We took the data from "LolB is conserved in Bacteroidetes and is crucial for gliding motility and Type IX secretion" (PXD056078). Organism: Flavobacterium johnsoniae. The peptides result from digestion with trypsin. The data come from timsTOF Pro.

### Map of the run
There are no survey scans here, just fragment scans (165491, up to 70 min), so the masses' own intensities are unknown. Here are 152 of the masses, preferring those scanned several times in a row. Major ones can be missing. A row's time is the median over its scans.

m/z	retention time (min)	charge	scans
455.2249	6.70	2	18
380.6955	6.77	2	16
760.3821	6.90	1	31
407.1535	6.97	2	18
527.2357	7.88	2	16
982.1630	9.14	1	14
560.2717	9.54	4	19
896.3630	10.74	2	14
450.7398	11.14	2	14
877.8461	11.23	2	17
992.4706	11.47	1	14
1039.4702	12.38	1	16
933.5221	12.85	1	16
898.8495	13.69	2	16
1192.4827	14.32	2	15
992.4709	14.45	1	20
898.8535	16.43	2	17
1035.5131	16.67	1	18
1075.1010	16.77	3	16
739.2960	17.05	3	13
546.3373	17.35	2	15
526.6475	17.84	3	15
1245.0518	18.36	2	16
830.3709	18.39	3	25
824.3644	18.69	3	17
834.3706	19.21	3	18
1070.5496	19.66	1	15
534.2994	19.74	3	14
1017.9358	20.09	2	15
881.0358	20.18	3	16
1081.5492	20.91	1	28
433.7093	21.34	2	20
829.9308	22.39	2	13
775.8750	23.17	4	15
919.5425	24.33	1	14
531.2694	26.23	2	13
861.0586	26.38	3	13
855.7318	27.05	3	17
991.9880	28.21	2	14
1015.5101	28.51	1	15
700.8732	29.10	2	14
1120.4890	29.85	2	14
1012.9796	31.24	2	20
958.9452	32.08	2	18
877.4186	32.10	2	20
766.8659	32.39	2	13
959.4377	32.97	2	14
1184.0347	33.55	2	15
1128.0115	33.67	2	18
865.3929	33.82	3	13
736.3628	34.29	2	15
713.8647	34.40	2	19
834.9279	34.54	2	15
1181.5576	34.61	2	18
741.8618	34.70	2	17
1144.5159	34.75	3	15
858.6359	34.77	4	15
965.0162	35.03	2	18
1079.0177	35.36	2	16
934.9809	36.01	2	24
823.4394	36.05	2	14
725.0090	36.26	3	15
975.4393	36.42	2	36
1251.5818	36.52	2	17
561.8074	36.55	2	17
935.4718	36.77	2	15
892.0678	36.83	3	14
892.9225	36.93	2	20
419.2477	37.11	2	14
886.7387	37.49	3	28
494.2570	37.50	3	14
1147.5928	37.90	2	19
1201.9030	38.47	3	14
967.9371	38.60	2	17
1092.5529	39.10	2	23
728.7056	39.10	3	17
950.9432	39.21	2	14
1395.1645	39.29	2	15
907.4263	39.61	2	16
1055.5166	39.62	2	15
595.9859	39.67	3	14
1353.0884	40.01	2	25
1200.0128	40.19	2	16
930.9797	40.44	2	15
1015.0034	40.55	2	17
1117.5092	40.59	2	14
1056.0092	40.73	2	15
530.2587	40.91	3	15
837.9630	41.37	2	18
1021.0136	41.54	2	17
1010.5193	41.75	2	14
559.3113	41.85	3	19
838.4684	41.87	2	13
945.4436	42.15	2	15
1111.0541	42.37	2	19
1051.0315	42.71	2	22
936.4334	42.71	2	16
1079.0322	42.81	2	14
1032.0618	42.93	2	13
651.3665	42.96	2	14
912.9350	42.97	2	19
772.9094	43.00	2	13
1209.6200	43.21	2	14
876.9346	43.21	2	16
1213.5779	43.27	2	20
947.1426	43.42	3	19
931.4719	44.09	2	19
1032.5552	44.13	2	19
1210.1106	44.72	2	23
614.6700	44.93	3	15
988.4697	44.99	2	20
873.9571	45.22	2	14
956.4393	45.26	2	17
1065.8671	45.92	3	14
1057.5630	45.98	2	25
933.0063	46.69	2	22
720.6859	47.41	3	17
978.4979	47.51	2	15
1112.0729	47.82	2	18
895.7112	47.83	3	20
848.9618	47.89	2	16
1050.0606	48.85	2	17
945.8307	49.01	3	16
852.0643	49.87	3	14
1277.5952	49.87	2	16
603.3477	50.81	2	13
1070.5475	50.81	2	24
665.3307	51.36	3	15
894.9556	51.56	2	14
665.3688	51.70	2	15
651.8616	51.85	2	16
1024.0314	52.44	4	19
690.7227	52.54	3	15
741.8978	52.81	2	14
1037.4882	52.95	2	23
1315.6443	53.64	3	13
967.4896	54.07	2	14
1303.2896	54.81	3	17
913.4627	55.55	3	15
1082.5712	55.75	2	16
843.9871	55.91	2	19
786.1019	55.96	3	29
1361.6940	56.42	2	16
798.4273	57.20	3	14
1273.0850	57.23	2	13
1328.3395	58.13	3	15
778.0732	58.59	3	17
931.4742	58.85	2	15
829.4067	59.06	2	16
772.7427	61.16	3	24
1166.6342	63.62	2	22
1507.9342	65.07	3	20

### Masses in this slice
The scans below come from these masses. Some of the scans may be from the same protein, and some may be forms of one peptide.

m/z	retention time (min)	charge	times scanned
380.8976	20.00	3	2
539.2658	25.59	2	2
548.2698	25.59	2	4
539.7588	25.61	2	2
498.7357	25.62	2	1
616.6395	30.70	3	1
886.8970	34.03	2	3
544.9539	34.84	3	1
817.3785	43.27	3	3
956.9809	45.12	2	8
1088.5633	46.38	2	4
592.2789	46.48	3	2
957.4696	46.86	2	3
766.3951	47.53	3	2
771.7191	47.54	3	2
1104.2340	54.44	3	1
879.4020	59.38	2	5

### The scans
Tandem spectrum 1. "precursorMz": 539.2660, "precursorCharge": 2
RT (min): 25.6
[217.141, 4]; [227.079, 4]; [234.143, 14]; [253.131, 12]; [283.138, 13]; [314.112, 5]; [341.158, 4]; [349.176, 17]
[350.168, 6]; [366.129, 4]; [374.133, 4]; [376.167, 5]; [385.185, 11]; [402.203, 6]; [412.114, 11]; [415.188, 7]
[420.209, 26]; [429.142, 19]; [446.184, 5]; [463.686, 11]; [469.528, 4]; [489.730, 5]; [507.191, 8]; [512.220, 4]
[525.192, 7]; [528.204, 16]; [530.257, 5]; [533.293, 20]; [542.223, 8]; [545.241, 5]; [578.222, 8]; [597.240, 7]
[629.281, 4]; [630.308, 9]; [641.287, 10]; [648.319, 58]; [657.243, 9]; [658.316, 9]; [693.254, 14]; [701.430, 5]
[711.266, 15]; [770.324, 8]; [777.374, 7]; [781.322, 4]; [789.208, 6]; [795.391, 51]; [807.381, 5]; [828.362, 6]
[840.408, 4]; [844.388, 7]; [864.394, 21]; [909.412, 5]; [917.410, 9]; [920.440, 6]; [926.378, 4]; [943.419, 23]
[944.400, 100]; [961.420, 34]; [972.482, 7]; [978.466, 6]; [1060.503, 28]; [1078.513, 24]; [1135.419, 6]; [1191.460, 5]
Best match: VNS[Dehydrated]FDLADSK
Posterior probability: 0.85
Alternative assignments: anything else, probability 0.15
Matched peaks:
y2	234.143
b3	283.138
y3	349.176
y4-18	402.203
y4	420.209
y9^2+	489.730
b5-17	528.204
parent-18^2+	530.257
y5	533.293
b5	545.241
y6-18	630.308
b6-17	641.287
y6	648.319
b6	658.316
y7-18	777.374
y7	795.391
b8	844.388
y8	864.394
y9-17	961.420
y9	978.466

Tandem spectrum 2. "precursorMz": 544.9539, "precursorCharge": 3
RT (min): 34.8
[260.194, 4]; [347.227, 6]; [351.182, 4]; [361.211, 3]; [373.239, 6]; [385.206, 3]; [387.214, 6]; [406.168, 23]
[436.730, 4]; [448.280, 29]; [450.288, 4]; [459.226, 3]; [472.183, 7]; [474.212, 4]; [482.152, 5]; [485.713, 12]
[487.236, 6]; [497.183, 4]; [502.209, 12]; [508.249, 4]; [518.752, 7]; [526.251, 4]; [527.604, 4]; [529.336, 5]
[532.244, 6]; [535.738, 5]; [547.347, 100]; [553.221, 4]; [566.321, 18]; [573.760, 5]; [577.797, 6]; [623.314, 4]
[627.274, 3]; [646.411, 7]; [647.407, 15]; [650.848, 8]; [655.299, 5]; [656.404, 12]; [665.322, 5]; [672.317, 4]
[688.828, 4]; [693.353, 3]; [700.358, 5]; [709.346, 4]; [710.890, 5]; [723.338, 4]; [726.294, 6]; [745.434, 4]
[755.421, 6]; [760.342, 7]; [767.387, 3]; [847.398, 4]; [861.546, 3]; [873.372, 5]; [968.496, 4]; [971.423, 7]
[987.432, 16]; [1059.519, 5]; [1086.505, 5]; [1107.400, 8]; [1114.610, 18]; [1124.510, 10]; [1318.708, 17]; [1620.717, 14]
Best match: no peptide assigned

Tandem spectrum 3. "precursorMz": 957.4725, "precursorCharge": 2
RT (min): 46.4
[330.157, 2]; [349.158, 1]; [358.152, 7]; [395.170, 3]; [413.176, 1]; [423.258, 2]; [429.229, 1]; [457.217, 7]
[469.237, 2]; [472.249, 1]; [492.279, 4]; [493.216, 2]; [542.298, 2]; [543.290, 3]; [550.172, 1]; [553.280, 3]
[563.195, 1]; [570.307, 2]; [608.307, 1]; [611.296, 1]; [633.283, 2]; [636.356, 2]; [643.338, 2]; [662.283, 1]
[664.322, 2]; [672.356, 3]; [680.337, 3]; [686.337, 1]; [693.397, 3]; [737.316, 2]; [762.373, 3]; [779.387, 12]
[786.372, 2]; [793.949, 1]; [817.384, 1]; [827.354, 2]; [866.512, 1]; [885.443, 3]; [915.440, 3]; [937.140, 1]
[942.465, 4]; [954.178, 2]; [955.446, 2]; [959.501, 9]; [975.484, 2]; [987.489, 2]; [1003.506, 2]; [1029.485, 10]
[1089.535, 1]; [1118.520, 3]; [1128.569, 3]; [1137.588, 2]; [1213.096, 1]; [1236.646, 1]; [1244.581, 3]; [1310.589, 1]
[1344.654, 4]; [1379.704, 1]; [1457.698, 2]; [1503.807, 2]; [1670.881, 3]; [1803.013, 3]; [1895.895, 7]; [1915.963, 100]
Best match: GNWVLTN[Deamidated]VSYPGSDYIK
Posterior probability: 0.95
Matched peaks:
a3	330.157
b3	358.152
y3	423.258
b4	457.217
b5-17	553.280
b5	570.307
PGSDYI internal	633.283
y6-18	664.322
y7-17	762.373
y7	779.387
b7	786.372
b8	885.443
y8	942.465
b9-17	955.446
y9	1029.485
b10-17	1118.520
y10	1128.569
y12	1344.654
y13	1457.698

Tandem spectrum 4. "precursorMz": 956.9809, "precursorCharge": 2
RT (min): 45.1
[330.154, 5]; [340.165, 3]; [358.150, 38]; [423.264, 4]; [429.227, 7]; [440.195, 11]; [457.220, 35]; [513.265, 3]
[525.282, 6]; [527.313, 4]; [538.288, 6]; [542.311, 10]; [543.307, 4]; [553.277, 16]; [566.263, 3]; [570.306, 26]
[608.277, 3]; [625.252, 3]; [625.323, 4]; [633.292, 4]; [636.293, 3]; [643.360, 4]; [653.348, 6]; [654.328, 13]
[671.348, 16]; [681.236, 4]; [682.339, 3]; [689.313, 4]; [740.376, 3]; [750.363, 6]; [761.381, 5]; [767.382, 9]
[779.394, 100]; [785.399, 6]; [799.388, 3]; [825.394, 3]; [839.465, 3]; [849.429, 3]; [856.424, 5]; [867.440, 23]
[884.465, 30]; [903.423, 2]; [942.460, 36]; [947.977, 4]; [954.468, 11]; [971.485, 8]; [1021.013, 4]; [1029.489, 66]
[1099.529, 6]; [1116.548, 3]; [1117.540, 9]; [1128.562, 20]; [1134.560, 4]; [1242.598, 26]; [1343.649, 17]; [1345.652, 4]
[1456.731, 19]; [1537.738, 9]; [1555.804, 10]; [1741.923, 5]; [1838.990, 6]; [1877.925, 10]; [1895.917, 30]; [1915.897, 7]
Against scan 3, this peptide measures about 0.98 Da lighter. Shared peaks include scan 3's b3, b4, b5, y3, y7, y8, y9 and y10. Shifted by that mass: that scan's b7 to 785.399, b8 to 884.465, y12 to 1343.649, y13 to 1456.731.
Best match: GNWVLTNVSYPGSDYIK
Posterior probability: 0.99
Matched peaks:
a3	330.154
b3	358.150
y3	423.264
a4	429.227
b4-17	440.195
b4	457.220
y4	538.288
a5	542.311
b5-17	553.277
b5	570.306
y5	625.323
PGSDYI internal	633.292
a6	643.360
b6-18	653.348
b6-17	654.328
b6	671.348
y6	682.339
y7-18	761.381
b7-18	767.382
y7	779.394
b7	785.399
b8-17	867.440
b8	884.465
y8	942.460
parent-18^2+	947.977
b9-17	954.468
b9	971.485
y9	1029.489
b10-18	1116.548
b10-17	1117.540
y10	1128.562
b10	1134.560
y11	1242.598
y12	1343.649
y13	1456.731
y14	1555.804

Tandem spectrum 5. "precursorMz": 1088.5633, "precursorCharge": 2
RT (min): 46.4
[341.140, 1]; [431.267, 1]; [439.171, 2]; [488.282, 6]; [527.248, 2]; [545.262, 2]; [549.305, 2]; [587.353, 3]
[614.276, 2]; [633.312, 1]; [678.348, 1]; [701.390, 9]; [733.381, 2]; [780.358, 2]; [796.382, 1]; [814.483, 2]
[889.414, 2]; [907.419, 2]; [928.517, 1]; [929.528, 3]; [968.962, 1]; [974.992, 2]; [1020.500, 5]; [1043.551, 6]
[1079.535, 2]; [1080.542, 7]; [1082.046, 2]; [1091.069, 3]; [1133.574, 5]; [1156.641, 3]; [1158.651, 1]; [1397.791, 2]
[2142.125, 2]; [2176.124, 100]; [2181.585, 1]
Best match: AGVTESSFQLIDNINVGGQVK
Posterior probability: 0.99
Matched peaks:
y4	431.267
y5	488.282
b6-18	527.248
b6	545.262
y6	587.353
b7-18	614.276
y7	701.390
y8	814.483
b9-18	889.414
b9	907.419
y9	928.517
y18^2+	974.992
b10	1020.500
y10	1043.551
b11	1133.574
y11	1156.641
y13	1397.791
parent	2176.124

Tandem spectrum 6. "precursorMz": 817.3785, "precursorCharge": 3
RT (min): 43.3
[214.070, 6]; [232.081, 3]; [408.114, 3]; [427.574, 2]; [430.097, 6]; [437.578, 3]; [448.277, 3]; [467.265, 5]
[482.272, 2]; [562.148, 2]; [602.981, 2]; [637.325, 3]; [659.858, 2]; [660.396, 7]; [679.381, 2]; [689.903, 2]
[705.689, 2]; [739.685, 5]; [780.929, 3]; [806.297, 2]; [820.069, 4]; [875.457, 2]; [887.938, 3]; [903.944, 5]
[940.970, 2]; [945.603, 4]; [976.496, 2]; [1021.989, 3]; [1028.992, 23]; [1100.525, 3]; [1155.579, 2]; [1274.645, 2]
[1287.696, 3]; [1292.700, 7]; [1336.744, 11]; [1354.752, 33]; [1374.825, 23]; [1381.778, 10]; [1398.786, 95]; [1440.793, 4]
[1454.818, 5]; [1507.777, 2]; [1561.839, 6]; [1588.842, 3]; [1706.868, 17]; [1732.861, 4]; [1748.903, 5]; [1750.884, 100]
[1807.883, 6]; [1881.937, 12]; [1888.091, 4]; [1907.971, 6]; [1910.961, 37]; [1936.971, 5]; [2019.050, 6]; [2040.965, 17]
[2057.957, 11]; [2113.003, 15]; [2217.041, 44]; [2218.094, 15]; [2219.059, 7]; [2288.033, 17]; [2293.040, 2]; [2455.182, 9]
Best match: no peptide assigned

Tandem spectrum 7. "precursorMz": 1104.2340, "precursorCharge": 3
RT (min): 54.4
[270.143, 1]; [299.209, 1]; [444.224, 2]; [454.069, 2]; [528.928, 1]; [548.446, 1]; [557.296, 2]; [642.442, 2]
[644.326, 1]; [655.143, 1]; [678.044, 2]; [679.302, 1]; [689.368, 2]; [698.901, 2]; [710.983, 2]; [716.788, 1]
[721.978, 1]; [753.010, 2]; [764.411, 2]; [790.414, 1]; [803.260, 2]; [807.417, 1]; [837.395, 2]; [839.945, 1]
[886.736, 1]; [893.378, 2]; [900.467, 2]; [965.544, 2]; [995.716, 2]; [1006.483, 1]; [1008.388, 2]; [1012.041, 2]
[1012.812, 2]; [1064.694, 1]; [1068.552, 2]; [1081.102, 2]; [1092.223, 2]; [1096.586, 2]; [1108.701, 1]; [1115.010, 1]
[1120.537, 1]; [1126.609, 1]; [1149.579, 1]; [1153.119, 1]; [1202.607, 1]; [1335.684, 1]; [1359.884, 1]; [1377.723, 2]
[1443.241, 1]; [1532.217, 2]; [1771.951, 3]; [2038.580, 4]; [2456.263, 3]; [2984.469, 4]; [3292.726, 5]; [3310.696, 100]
Best match: VAGVTESSFQLIDNINVGGQVKDVVYQFQR
Posterior probability: 0.60
Alternative assignments: anything else, probability 0.40
Matched peaks:
b6	557.296
b7	644.326
b10	1006.483
y19^2+	1096.586
y20^2+	1153.119
y24^2+	1377.723
y26	2984.469
parent	3310.696

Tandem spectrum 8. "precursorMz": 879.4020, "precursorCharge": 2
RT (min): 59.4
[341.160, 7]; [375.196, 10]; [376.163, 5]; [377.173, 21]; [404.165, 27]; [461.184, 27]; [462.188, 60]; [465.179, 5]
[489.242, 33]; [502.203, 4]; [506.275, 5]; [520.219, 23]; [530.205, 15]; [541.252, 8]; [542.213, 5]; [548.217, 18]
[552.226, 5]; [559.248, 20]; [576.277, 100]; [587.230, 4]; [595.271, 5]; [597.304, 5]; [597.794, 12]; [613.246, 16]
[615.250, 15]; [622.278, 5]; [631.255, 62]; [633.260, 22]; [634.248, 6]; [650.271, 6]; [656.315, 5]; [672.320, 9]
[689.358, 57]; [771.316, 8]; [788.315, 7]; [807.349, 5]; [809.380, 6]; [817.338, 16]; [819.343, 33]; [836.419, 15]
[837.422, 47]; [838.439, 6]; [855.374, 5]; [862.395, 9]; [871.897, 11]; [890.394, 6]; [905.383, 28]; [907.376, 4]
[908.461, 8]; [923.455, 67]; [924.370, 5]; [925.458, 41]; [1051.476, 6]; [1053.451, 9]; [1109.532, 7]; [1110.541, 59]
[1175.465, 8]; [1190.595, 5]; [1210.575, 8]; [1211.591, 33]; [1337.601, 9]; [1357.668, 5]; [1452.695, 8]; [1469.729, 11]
Best match: C[Pyro-carbamidomethyl]FIGSTWSFISNNNK
Posterior probability: 0.70
Alternative assignments: anything else, probability 0.30
Matched peaks:
y3	375.196
a3	376.163
b3	404.165
b4	461.184
y4	489.242
a5	520.219
b5-18	530.205
b5	548.217
y5-17	559.248
y5	576.277
b6-18	631.255
y6-17	672.320
y6	689.358
b7-18	817.338
y7	836.419
y8	923.455
y9	1109.532
y10	1210.575
y12-17	1337.601

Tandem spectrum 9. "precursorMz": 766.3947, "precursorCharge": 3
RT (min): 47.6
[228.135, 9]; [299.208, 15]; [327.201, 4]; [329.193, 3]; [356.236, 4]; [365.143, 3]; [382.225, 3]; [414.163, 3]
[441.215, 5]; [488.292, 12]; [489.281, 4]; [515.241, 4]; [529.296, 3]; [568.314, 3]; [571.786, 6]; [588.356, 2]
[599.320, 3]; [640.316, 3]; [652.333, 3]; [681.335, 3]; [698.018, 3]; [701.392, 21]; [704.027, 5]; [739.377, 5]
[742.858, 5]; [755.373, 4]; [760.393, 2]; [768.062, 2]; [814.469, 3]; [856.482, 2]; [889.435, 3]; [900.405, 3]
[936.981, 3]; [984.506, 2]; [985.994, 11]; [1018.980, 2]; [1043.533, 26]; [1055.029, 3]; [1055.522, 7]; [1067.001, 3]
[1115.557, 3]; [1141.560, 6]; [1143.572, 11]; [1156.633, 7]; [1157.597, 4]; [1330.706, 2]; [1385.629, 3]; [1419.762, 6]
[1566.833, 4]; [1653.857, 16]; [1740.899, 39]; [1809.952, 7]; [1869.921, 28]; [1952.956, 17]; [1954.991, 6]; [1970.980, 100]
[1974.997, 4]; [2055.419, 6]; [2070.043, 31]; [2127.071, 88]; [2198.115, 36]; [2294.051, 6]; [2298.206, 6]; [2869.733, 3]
Best match: no confident match

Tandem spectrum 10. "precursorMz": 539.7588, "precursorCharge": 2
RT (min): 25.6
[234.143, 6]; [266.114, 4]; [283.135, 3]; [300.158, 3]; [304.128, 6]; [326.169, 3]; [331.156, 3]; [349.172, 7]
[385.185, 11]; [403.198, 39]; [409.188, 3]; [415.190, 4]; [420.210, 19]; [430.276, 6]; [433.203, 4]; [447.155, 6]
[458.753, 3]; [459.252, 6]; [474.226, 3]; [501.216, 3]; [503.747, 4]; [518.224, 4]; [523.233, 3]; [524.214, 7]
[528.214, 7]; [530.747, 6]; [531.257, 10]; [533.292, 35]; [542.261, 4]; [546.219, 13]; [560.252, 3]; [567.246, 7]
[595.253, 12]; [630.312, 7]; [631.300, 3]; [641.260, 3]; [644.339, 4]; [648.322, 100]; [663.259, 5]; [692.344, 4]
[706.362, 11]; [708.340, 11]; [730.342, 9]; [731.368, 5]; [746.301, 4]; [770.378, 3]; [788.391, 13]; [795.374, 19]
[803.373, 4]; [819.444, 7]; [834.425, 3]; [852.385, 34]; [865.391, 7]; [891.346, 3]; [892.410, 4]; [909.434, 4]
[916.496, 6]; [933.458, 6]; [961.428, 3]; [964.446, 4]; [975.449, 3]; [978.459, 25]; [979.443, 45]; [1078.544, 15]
Best match: VN[Ammonia-loss]SFDLADSK
Posterior probability: 0.50
Alternative assignments: anything else, probability 0.50
Matched peaks:
y2	234.143
b3-18	266.114
DLA internal	300.158
y3-18	331.156
y3	349.172
y4	420.210
y8-17^2+	433.203
N[Ammonia-loss]SFD internal	447.155
a5	518.224
b5-18	528.214
parent-18^2+	530.747
y5	533.292
b5	546.219
y6-18	630.312
y6-17	631.300
y6	648.322
b7	730.342
y8-17	865.391
y9-18	961.428
y9	979.443

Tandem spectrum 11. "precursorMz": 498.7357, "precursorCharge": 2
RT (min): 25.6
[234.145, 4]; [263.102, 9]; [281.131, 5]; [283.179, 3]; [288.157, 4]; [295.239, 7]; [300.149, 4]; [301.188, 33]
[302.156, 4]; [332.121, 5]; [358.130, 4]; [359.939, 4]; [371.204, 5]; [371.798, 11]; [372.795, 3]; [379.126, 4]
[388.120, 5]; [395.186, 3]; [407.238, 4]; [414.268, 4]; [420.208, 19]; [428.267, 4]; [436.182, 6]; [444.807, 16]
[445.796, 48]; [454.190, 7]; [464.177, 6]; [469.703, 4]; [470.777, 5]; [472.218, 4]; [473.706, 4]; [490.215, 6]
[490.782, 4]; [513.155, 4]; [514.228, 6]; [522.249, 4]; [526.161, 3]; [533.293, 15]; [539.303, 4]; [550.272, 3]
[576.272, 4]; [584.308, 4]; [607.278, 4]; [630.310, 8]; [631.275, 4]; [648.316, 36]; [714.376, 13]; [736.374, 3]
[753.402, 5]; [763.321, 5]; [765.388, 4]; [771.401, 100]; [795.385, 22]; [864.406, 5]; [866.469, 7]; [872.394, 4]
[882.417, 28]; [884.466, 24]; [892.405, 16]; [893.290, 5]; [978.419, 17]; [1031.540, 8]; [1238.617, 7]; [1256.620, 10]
Compared with scan 1, this peptide measures about 81.06 Da lighter. The peaks in common include that scan's y2, y4, y5, y6 and y7. Moved by the same mass: that scan's b5 to 464.177 (b4 here), b8 to 763.321 (b7 here).
Best match: NSFDLADSK
Posterior probability: 0.99
Matched peaks:
y2	234.145
b3-17	332.121
y4	420.208
a4	436.182
b4	464.177
parent-17^2+	490.215
y5	533.293
y6-18	630.310
b6-17	631.275
y6	648.316
b7	763.321
y7	795.385
y8-18	864.406
y8	882.417

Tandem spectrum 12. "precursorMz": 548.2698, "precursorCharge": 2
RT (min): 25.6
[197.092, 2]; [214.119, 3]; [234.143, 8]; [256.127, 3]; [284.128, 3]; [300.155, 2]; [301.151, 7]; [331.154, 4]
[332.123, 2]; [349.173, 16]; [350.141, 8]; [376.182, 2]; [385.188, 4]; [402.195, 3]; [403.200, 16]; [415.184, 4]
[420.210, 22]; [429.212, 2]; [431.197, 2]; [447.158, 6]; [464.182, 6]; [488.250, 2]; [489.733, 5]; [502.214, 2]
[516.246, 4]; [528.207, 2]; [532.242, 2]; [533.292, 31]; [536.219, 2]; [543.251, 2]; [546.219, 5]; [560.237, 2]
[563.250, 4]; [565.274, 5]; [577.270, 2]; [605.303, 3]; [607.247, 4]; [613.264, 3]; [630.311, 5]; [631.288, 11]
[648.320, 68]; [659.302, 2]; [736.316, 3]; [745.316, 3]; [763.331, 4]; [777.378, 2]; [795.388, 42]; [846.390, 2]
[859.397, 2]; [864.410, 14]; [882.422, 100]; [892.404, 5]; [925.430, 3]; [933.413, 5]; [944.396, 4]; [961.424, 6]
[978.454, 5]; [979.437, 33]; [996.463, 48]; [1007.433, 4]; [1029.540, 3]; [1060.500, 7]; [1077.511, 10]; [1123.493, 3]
Against scan 1, the neutral mass is about 18.01 Da heavier. Shared peaks include that scan's y2, y3, y4, y5, y6 and y7. Moved by the same mass: scan 1's b3 to 301.151, b5 to 563.250, y8 to 882.422, y9 to 996.463.
Best match: VNSFDLADSK
Posterior probability: 0.99
Matched peaks:
b2-17	197.092
b2	214.119
y2	234.143
b3-17	284.128
DLA internal	300.155
b3	301.151
y3	349.173
y4-18	402.195
DLAD internal	415.184
y4	420.210
b4-17	431.197
y9-18^2+	489.733
y5	533.292
b5-17	546.219
b5	563.250
y6-18	630.311
y6-17	631.288
y6	648.320
b6-17	659.302
y7-18	777.378
y7	795.388
y8-18	864.410
y8	882.422
y9-18	978.454
y9-17	979.437
y9	996.463

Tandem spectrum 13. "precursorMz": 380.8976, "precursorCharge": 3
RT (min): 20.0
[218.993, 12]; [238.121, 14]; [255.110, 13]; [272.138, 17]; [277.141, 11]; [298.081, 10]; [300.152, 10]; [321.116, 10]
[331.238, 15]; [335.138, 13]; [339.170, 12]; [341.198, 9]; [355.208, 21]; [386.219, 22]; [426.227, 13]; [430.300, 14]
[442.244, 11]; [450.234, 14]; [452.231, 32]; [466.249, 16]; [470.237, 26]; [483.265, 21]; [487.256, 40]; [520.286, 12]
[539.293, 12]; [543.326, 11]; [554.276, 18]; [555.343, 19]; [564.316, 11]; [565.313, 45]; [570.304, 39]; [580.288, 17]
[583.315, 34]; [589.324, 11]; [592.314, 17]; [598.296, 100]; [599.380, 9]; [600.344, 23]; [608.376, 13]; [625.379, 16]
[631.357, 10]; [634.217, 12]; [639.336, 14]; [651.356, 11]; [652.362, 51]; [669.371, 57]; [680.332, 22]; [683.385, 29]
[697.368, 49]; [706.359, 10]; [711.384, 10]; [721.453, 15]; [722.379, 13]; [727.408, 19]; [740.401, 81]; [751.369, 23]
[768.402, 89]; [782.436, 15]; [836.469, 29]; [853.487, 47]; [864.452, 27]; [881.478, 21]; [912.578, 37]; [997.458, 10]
Best match: LDRPTQVALK
Posterior probability: 0.75
Alternative assignments: LDRPTQVAIK, probability 0.15
Mass alone cannot separate the I and L versions.
Matched peaks (top candidate):
y3	331.238
y4	430.300
b5-18	565.313
b5	583.315
a6	683.385
b6	711.384
a8	853.487
b8-17	864.452
b8	881.478
y8	912.578

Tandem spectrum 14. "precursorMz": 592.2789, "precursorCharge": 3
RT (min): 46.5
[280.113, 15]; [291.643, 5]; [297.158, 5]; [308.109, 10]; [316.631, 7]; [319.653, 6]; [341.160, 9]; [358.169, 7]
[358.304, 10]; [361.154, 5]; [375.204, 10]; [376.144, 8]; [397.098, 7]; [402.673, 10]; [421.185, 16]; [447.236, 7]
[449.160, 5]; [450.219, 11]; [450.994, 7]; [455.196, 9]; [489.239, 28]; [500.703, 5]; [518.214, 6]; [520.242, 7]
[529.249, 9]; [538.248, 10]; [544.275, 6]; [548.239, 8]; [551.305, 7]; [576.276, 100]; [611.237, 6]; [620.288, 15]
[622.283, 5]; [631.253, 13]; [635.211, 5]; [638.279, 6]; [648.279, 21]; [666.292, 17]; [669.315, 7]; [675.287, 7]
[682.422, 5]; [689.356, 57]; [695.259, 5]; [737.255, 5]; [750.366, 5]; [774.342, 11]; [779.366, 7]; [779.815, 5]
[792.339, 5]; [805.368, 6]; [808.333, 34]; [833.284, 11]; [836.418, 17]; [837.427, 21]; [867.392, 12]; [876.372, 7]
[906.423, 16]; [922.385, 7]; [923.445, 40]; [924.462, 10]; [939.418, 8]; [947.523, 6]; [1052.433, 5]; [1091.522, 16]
Best match: C[Carbamidomethyl]FIGSTWSFISNNNK
Posterior probability: 0.99
Matched peaks:
a2	280.113
b2	308.109
y3-17	358.169
y3	375.204
b3	421.185
y4	489.239
y5	576.276
b6-18	648.279
b6	666.292
y12-17^2+	669.315
y6	689.356
y7	836.418
y8-17	906.423
y8	923.445
b8	939.418
y9-18	1091.522

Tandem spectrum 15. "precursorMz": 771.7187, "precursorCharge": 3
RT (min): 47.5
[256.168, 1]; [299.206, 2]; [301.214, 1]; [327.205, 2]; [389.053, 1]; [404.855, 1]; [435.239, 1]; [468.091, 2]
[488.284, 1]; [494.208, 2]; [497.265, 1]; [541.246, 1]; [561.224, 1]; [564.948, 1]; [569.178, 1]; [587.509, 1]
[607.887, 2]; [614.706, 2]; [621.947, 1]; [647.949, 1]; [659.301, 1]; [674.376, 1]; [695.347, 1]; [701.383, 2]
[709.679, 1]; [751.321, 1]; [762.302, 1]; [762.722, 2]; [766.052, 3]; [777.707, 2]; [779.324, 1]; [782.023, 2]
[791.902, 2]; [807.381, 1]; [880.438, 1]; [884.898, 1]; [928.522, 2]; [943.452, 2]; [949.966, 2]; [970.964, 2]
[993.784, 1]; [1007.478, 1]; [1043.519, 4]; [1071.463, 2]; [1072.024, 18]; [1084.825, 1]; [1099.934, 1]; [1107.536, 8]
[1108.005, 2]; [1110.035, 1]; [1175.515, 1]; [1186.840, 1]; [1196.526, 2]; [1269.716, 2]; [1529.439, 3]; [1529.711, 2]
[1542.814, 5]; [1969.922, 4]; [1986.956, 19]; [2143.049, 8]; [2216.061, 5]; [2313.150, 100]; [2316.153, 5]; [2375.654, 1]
Best match: VAGVTESSFQLIDNINVGGQVK and a calcium ion in place of two protons (+37.947 Da), position not fixed by the fragments
Posterior probability: 0.40
Alternative assignments: anything else, probability 0.60
Matched peaks:
a4	299.206
b4	327.205
y5	488.284
y10^2+	541.246
y7	701.383
parent-17^3+	766.052
y14^2+	791.902
y9	928.522
y17^2+	943.452
y19^2+	1043.519
y20^2+	1072.024
y21^2+	1107.536
y18-17	1969.922
y18	1986.956
y20	2143.049
parent	2313.150

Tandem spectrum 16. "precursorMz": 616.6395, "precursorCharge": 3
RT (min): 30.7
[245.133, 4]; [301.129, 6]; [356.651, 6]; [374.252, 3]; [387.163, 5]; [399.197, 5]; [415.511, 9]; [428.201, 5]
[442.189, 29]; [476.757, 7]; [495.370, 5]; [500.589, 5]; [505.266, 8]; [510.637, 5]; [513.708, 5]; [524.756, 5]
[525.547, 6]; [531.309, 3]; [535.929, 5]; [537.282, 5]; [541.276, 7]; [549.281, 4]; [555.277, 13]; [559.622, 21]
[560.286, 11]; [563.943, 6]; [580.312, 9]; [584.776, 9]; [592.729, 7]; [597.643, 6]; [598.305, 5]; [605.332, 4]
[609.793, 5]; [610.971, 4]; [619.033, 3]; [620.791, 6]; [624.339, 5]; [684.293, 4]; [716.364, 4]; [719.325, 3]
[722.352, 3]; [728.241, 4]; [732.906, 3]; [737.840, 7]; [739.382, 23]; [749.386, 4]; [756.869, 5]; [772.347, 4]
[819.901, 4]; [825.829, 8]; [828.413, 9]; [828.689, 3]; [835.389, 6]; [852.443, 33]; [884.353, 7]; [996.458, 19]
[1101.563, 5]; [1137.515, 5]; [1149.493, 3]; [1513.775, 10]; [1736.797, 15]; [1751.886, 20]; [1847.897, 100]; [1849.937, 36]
Best match: TAYHESGHIIMAYLNK
Posterior probability: 0.90
Matched peaks:
b8^2+	442.189
b10^2+	555.277
y10^2+	580.312
parent-17^3+	610.971
b11^2+	620.791
y6-17	722.352
b13^2+	737.840
y6	739.382
b9	996.458

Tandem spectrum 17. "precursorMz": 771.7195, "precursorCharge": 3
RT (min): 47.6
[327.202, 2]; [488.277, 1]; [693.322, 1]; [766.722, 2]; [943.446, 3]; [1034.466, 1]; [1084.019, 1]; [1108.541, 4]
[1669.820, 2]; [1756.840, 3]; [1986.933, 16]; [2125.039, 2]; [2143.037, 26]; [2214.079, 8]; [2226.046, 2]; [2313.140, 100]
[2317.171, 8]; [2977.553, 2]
Best match: VAGVTESSFQLIDNINVGGQVK + a calcium ion in place of two protons (+37.947 Da) (site open)
Posterior probability: 0.40
Alternative assignments: anything else, probability 0.60
Matched peaks:
b4	327.202
y5	488.277
y17^2+	943.446
y15	1669.820
y16	1756.840
y18	1986.933
y20-18	2125.039
y20	2143.037
y21	2214.079
parent	2313.140

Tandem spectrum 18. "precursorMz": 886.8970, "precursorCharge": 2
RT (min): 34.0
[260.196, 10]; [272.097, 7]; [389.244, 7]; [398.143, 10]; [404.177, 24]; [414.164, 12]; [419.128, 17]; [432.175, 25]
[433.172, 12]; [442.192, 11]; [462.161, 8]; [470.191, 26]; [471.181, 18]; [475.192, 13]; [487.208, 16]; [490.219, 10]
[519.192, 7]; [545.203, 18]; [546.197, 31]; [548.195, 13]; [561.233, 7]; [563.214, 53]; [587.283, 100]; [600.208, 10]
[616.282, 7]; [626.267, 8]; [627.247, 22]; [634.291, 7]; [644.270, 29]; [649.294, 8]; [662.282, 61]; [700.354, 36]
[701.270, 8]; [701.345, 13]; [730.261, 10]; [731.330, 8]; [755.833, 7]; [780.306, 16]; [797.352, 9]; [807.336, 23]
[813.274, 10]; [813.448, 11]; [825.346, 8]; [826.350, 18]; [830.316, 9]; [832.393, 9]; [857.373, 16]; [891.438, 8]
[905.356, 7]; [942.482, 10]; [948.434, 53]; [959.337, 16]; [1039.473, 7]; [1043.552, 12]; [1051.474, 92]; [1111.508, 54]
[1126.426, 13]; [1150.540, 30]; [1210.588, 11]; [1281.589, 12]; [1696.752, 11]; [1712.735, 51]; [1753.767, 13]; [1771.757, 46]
Best match: YFC[Carbamidomethyl]EETEILPNGDGK at M+1
Posterior probability: 0.99
Matched peaks:
y5	490.219
y6	587.283
b4	600.208
y7	700.354
y13^2+	731.330
y8	813.448
b6	830.316
y9	942.482
b7	959.337
y10	1043.552

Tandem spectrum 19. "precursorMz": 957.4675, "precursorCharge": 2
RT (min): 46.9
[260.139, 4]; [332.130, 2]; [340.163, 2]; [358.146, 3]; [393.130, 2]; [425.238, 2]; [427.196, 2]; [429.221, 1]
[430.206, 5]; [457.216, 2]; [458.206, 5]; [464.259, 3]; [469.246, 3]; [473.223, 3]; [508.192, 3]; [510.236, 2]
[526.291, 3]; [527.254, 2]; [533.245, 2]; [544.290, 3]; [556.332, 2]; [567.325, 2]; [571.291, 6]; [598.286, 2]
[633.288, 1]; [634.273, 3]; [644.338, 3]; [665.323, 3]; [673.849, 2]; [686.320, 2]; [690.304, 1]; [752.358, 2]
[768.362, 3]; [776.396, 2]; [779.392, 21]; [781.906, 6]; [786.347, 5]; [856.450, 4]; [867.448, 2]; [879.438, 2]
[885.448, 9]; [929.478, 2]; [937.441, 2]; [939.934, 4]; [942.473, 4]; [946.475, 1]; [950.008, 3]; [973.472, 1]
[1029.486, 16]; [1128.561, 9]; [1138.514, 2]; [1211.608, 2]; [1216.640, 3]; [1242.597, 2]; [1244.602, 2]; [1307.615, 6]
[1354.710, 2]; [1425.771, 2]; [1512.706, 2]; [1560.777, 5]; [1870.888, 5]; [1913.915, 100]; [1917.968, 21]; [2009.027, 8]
Same precursor as scan 3 and at about the same time. A modification may sit on another residue here, which would move the fragments between the two sites. The peaks in common include scan 3's b8, y7, y8, y9 and y10.
Best match: GN[Deamidated]WVLTNVSYPGSDYIK
Posterior probability: 0.80
Alternative assignments: anything else, probability 0.20
Matched peaks:
b4	458.206
b5	571.291
PGSDYI internal	633.288
y6-17	665.323
b7-18	768.362
y7	779.392
b8-18	867.448
b8	885.448
y8	942.473
y9	1029.486
y10	1128.561
y11	1242.597

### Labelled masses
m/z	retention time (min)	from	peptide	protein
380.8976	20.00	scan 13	LDRPTQVALK (I or L uncertain)	Lipocalin-like domain-containing protein (A0A1M5KWN4)
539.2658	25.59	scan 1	VNS[Dehydrated]FDLADSK	Lipocalin-like domain-containing protein (A0A1M5KWN4)
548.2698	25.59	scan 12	VNSFDLADSK	Lipocalin-like domain-containing protein (A0A1M5KWN4)
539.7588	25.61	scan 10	VN[Ammonia-loss]SFDLADSK (only a guess)	Lipocalin-like domain-containing protein (A0A1M5KWN4), if the peptide is right
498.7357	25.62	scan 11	NSFDLADSK	Lipocalin-like domain-containing protein (A0A1M5KWN4)
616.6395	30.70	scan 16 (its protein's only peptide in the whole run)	TAYHESGHIIMAYLNK	Peptidase M41 domain-containing protein (A5FHI3) (rests on one peptide)
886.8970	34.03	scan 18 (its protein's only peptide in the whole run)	YFC[Carbamidomethyl]EETEILPNGDGK at M+1	Peptidase M41 domain-containing protein (A5FHI3) (rests on one peptide)
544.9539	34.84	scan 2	unassigned	-
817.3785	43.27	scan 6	unassigned	-
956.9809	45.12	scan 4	GNWVLTNVSYPGSDYIK	Lipocalin-like domain-containing protein (A0A1M5KWN4)
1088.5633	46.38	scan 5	AGVTESSFQLIDNINVGGQVK	Lipocalin-like domain-containing protein (A0A1M5KWN4)
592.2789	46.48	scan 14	C[Carbamidomethyl]FIGSTWSFISNNNK	Lipocalin-like domain-containing protein (A0A1M5KWN4)
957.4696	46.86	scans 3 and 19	GNWVLTN[Deamidated]VSYPGSDYIK	Lipocalin-like domain-containing protein (A0A1M5KWN4)
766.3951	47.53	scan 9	unassigned	-
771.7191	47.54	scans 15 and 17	VAGVTESSFQLIDNINVGGQVK, carrying a calcium ion in place of two protons (+37.947 Da) at an undetermined site (only a guess)	Lipocalin-like domain-containing protein (A0A1M5KWN4), if the peptide is right
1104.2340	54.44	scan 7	VAGVTESSFQLIDNINVGGQVKDVVYQFQR (uncertain)	Lipocalin-like domain-containing protein (A0A1M5KWN4), if the peptide is right
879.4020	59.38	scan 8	C[Pyro-carbamidomethyl]FIGSTWSFISNNNK (uncertain)	Lipocalin-like domain-containing protein (A0A1M5KWN4), if the peptide is right

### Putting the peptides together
- Scans 1, 3, 4, 5, 11, 12, 13 and 14: 6 peptides of Lipocalin-like domain-containing protein (SAMN05444388_103242, A0A1M5KWN4). These scans cover residues 34-85 and 135-155 of its 165 residues. Scans 7, 8, 10, 15, 17 and 19 may belong here too.
- Scans 16 and 18: 2 peptides of Peptidase M41 domain-containing protein (Fjoh_2304, A5FHI3). These scans cover residues 8-38 of its 193 residues.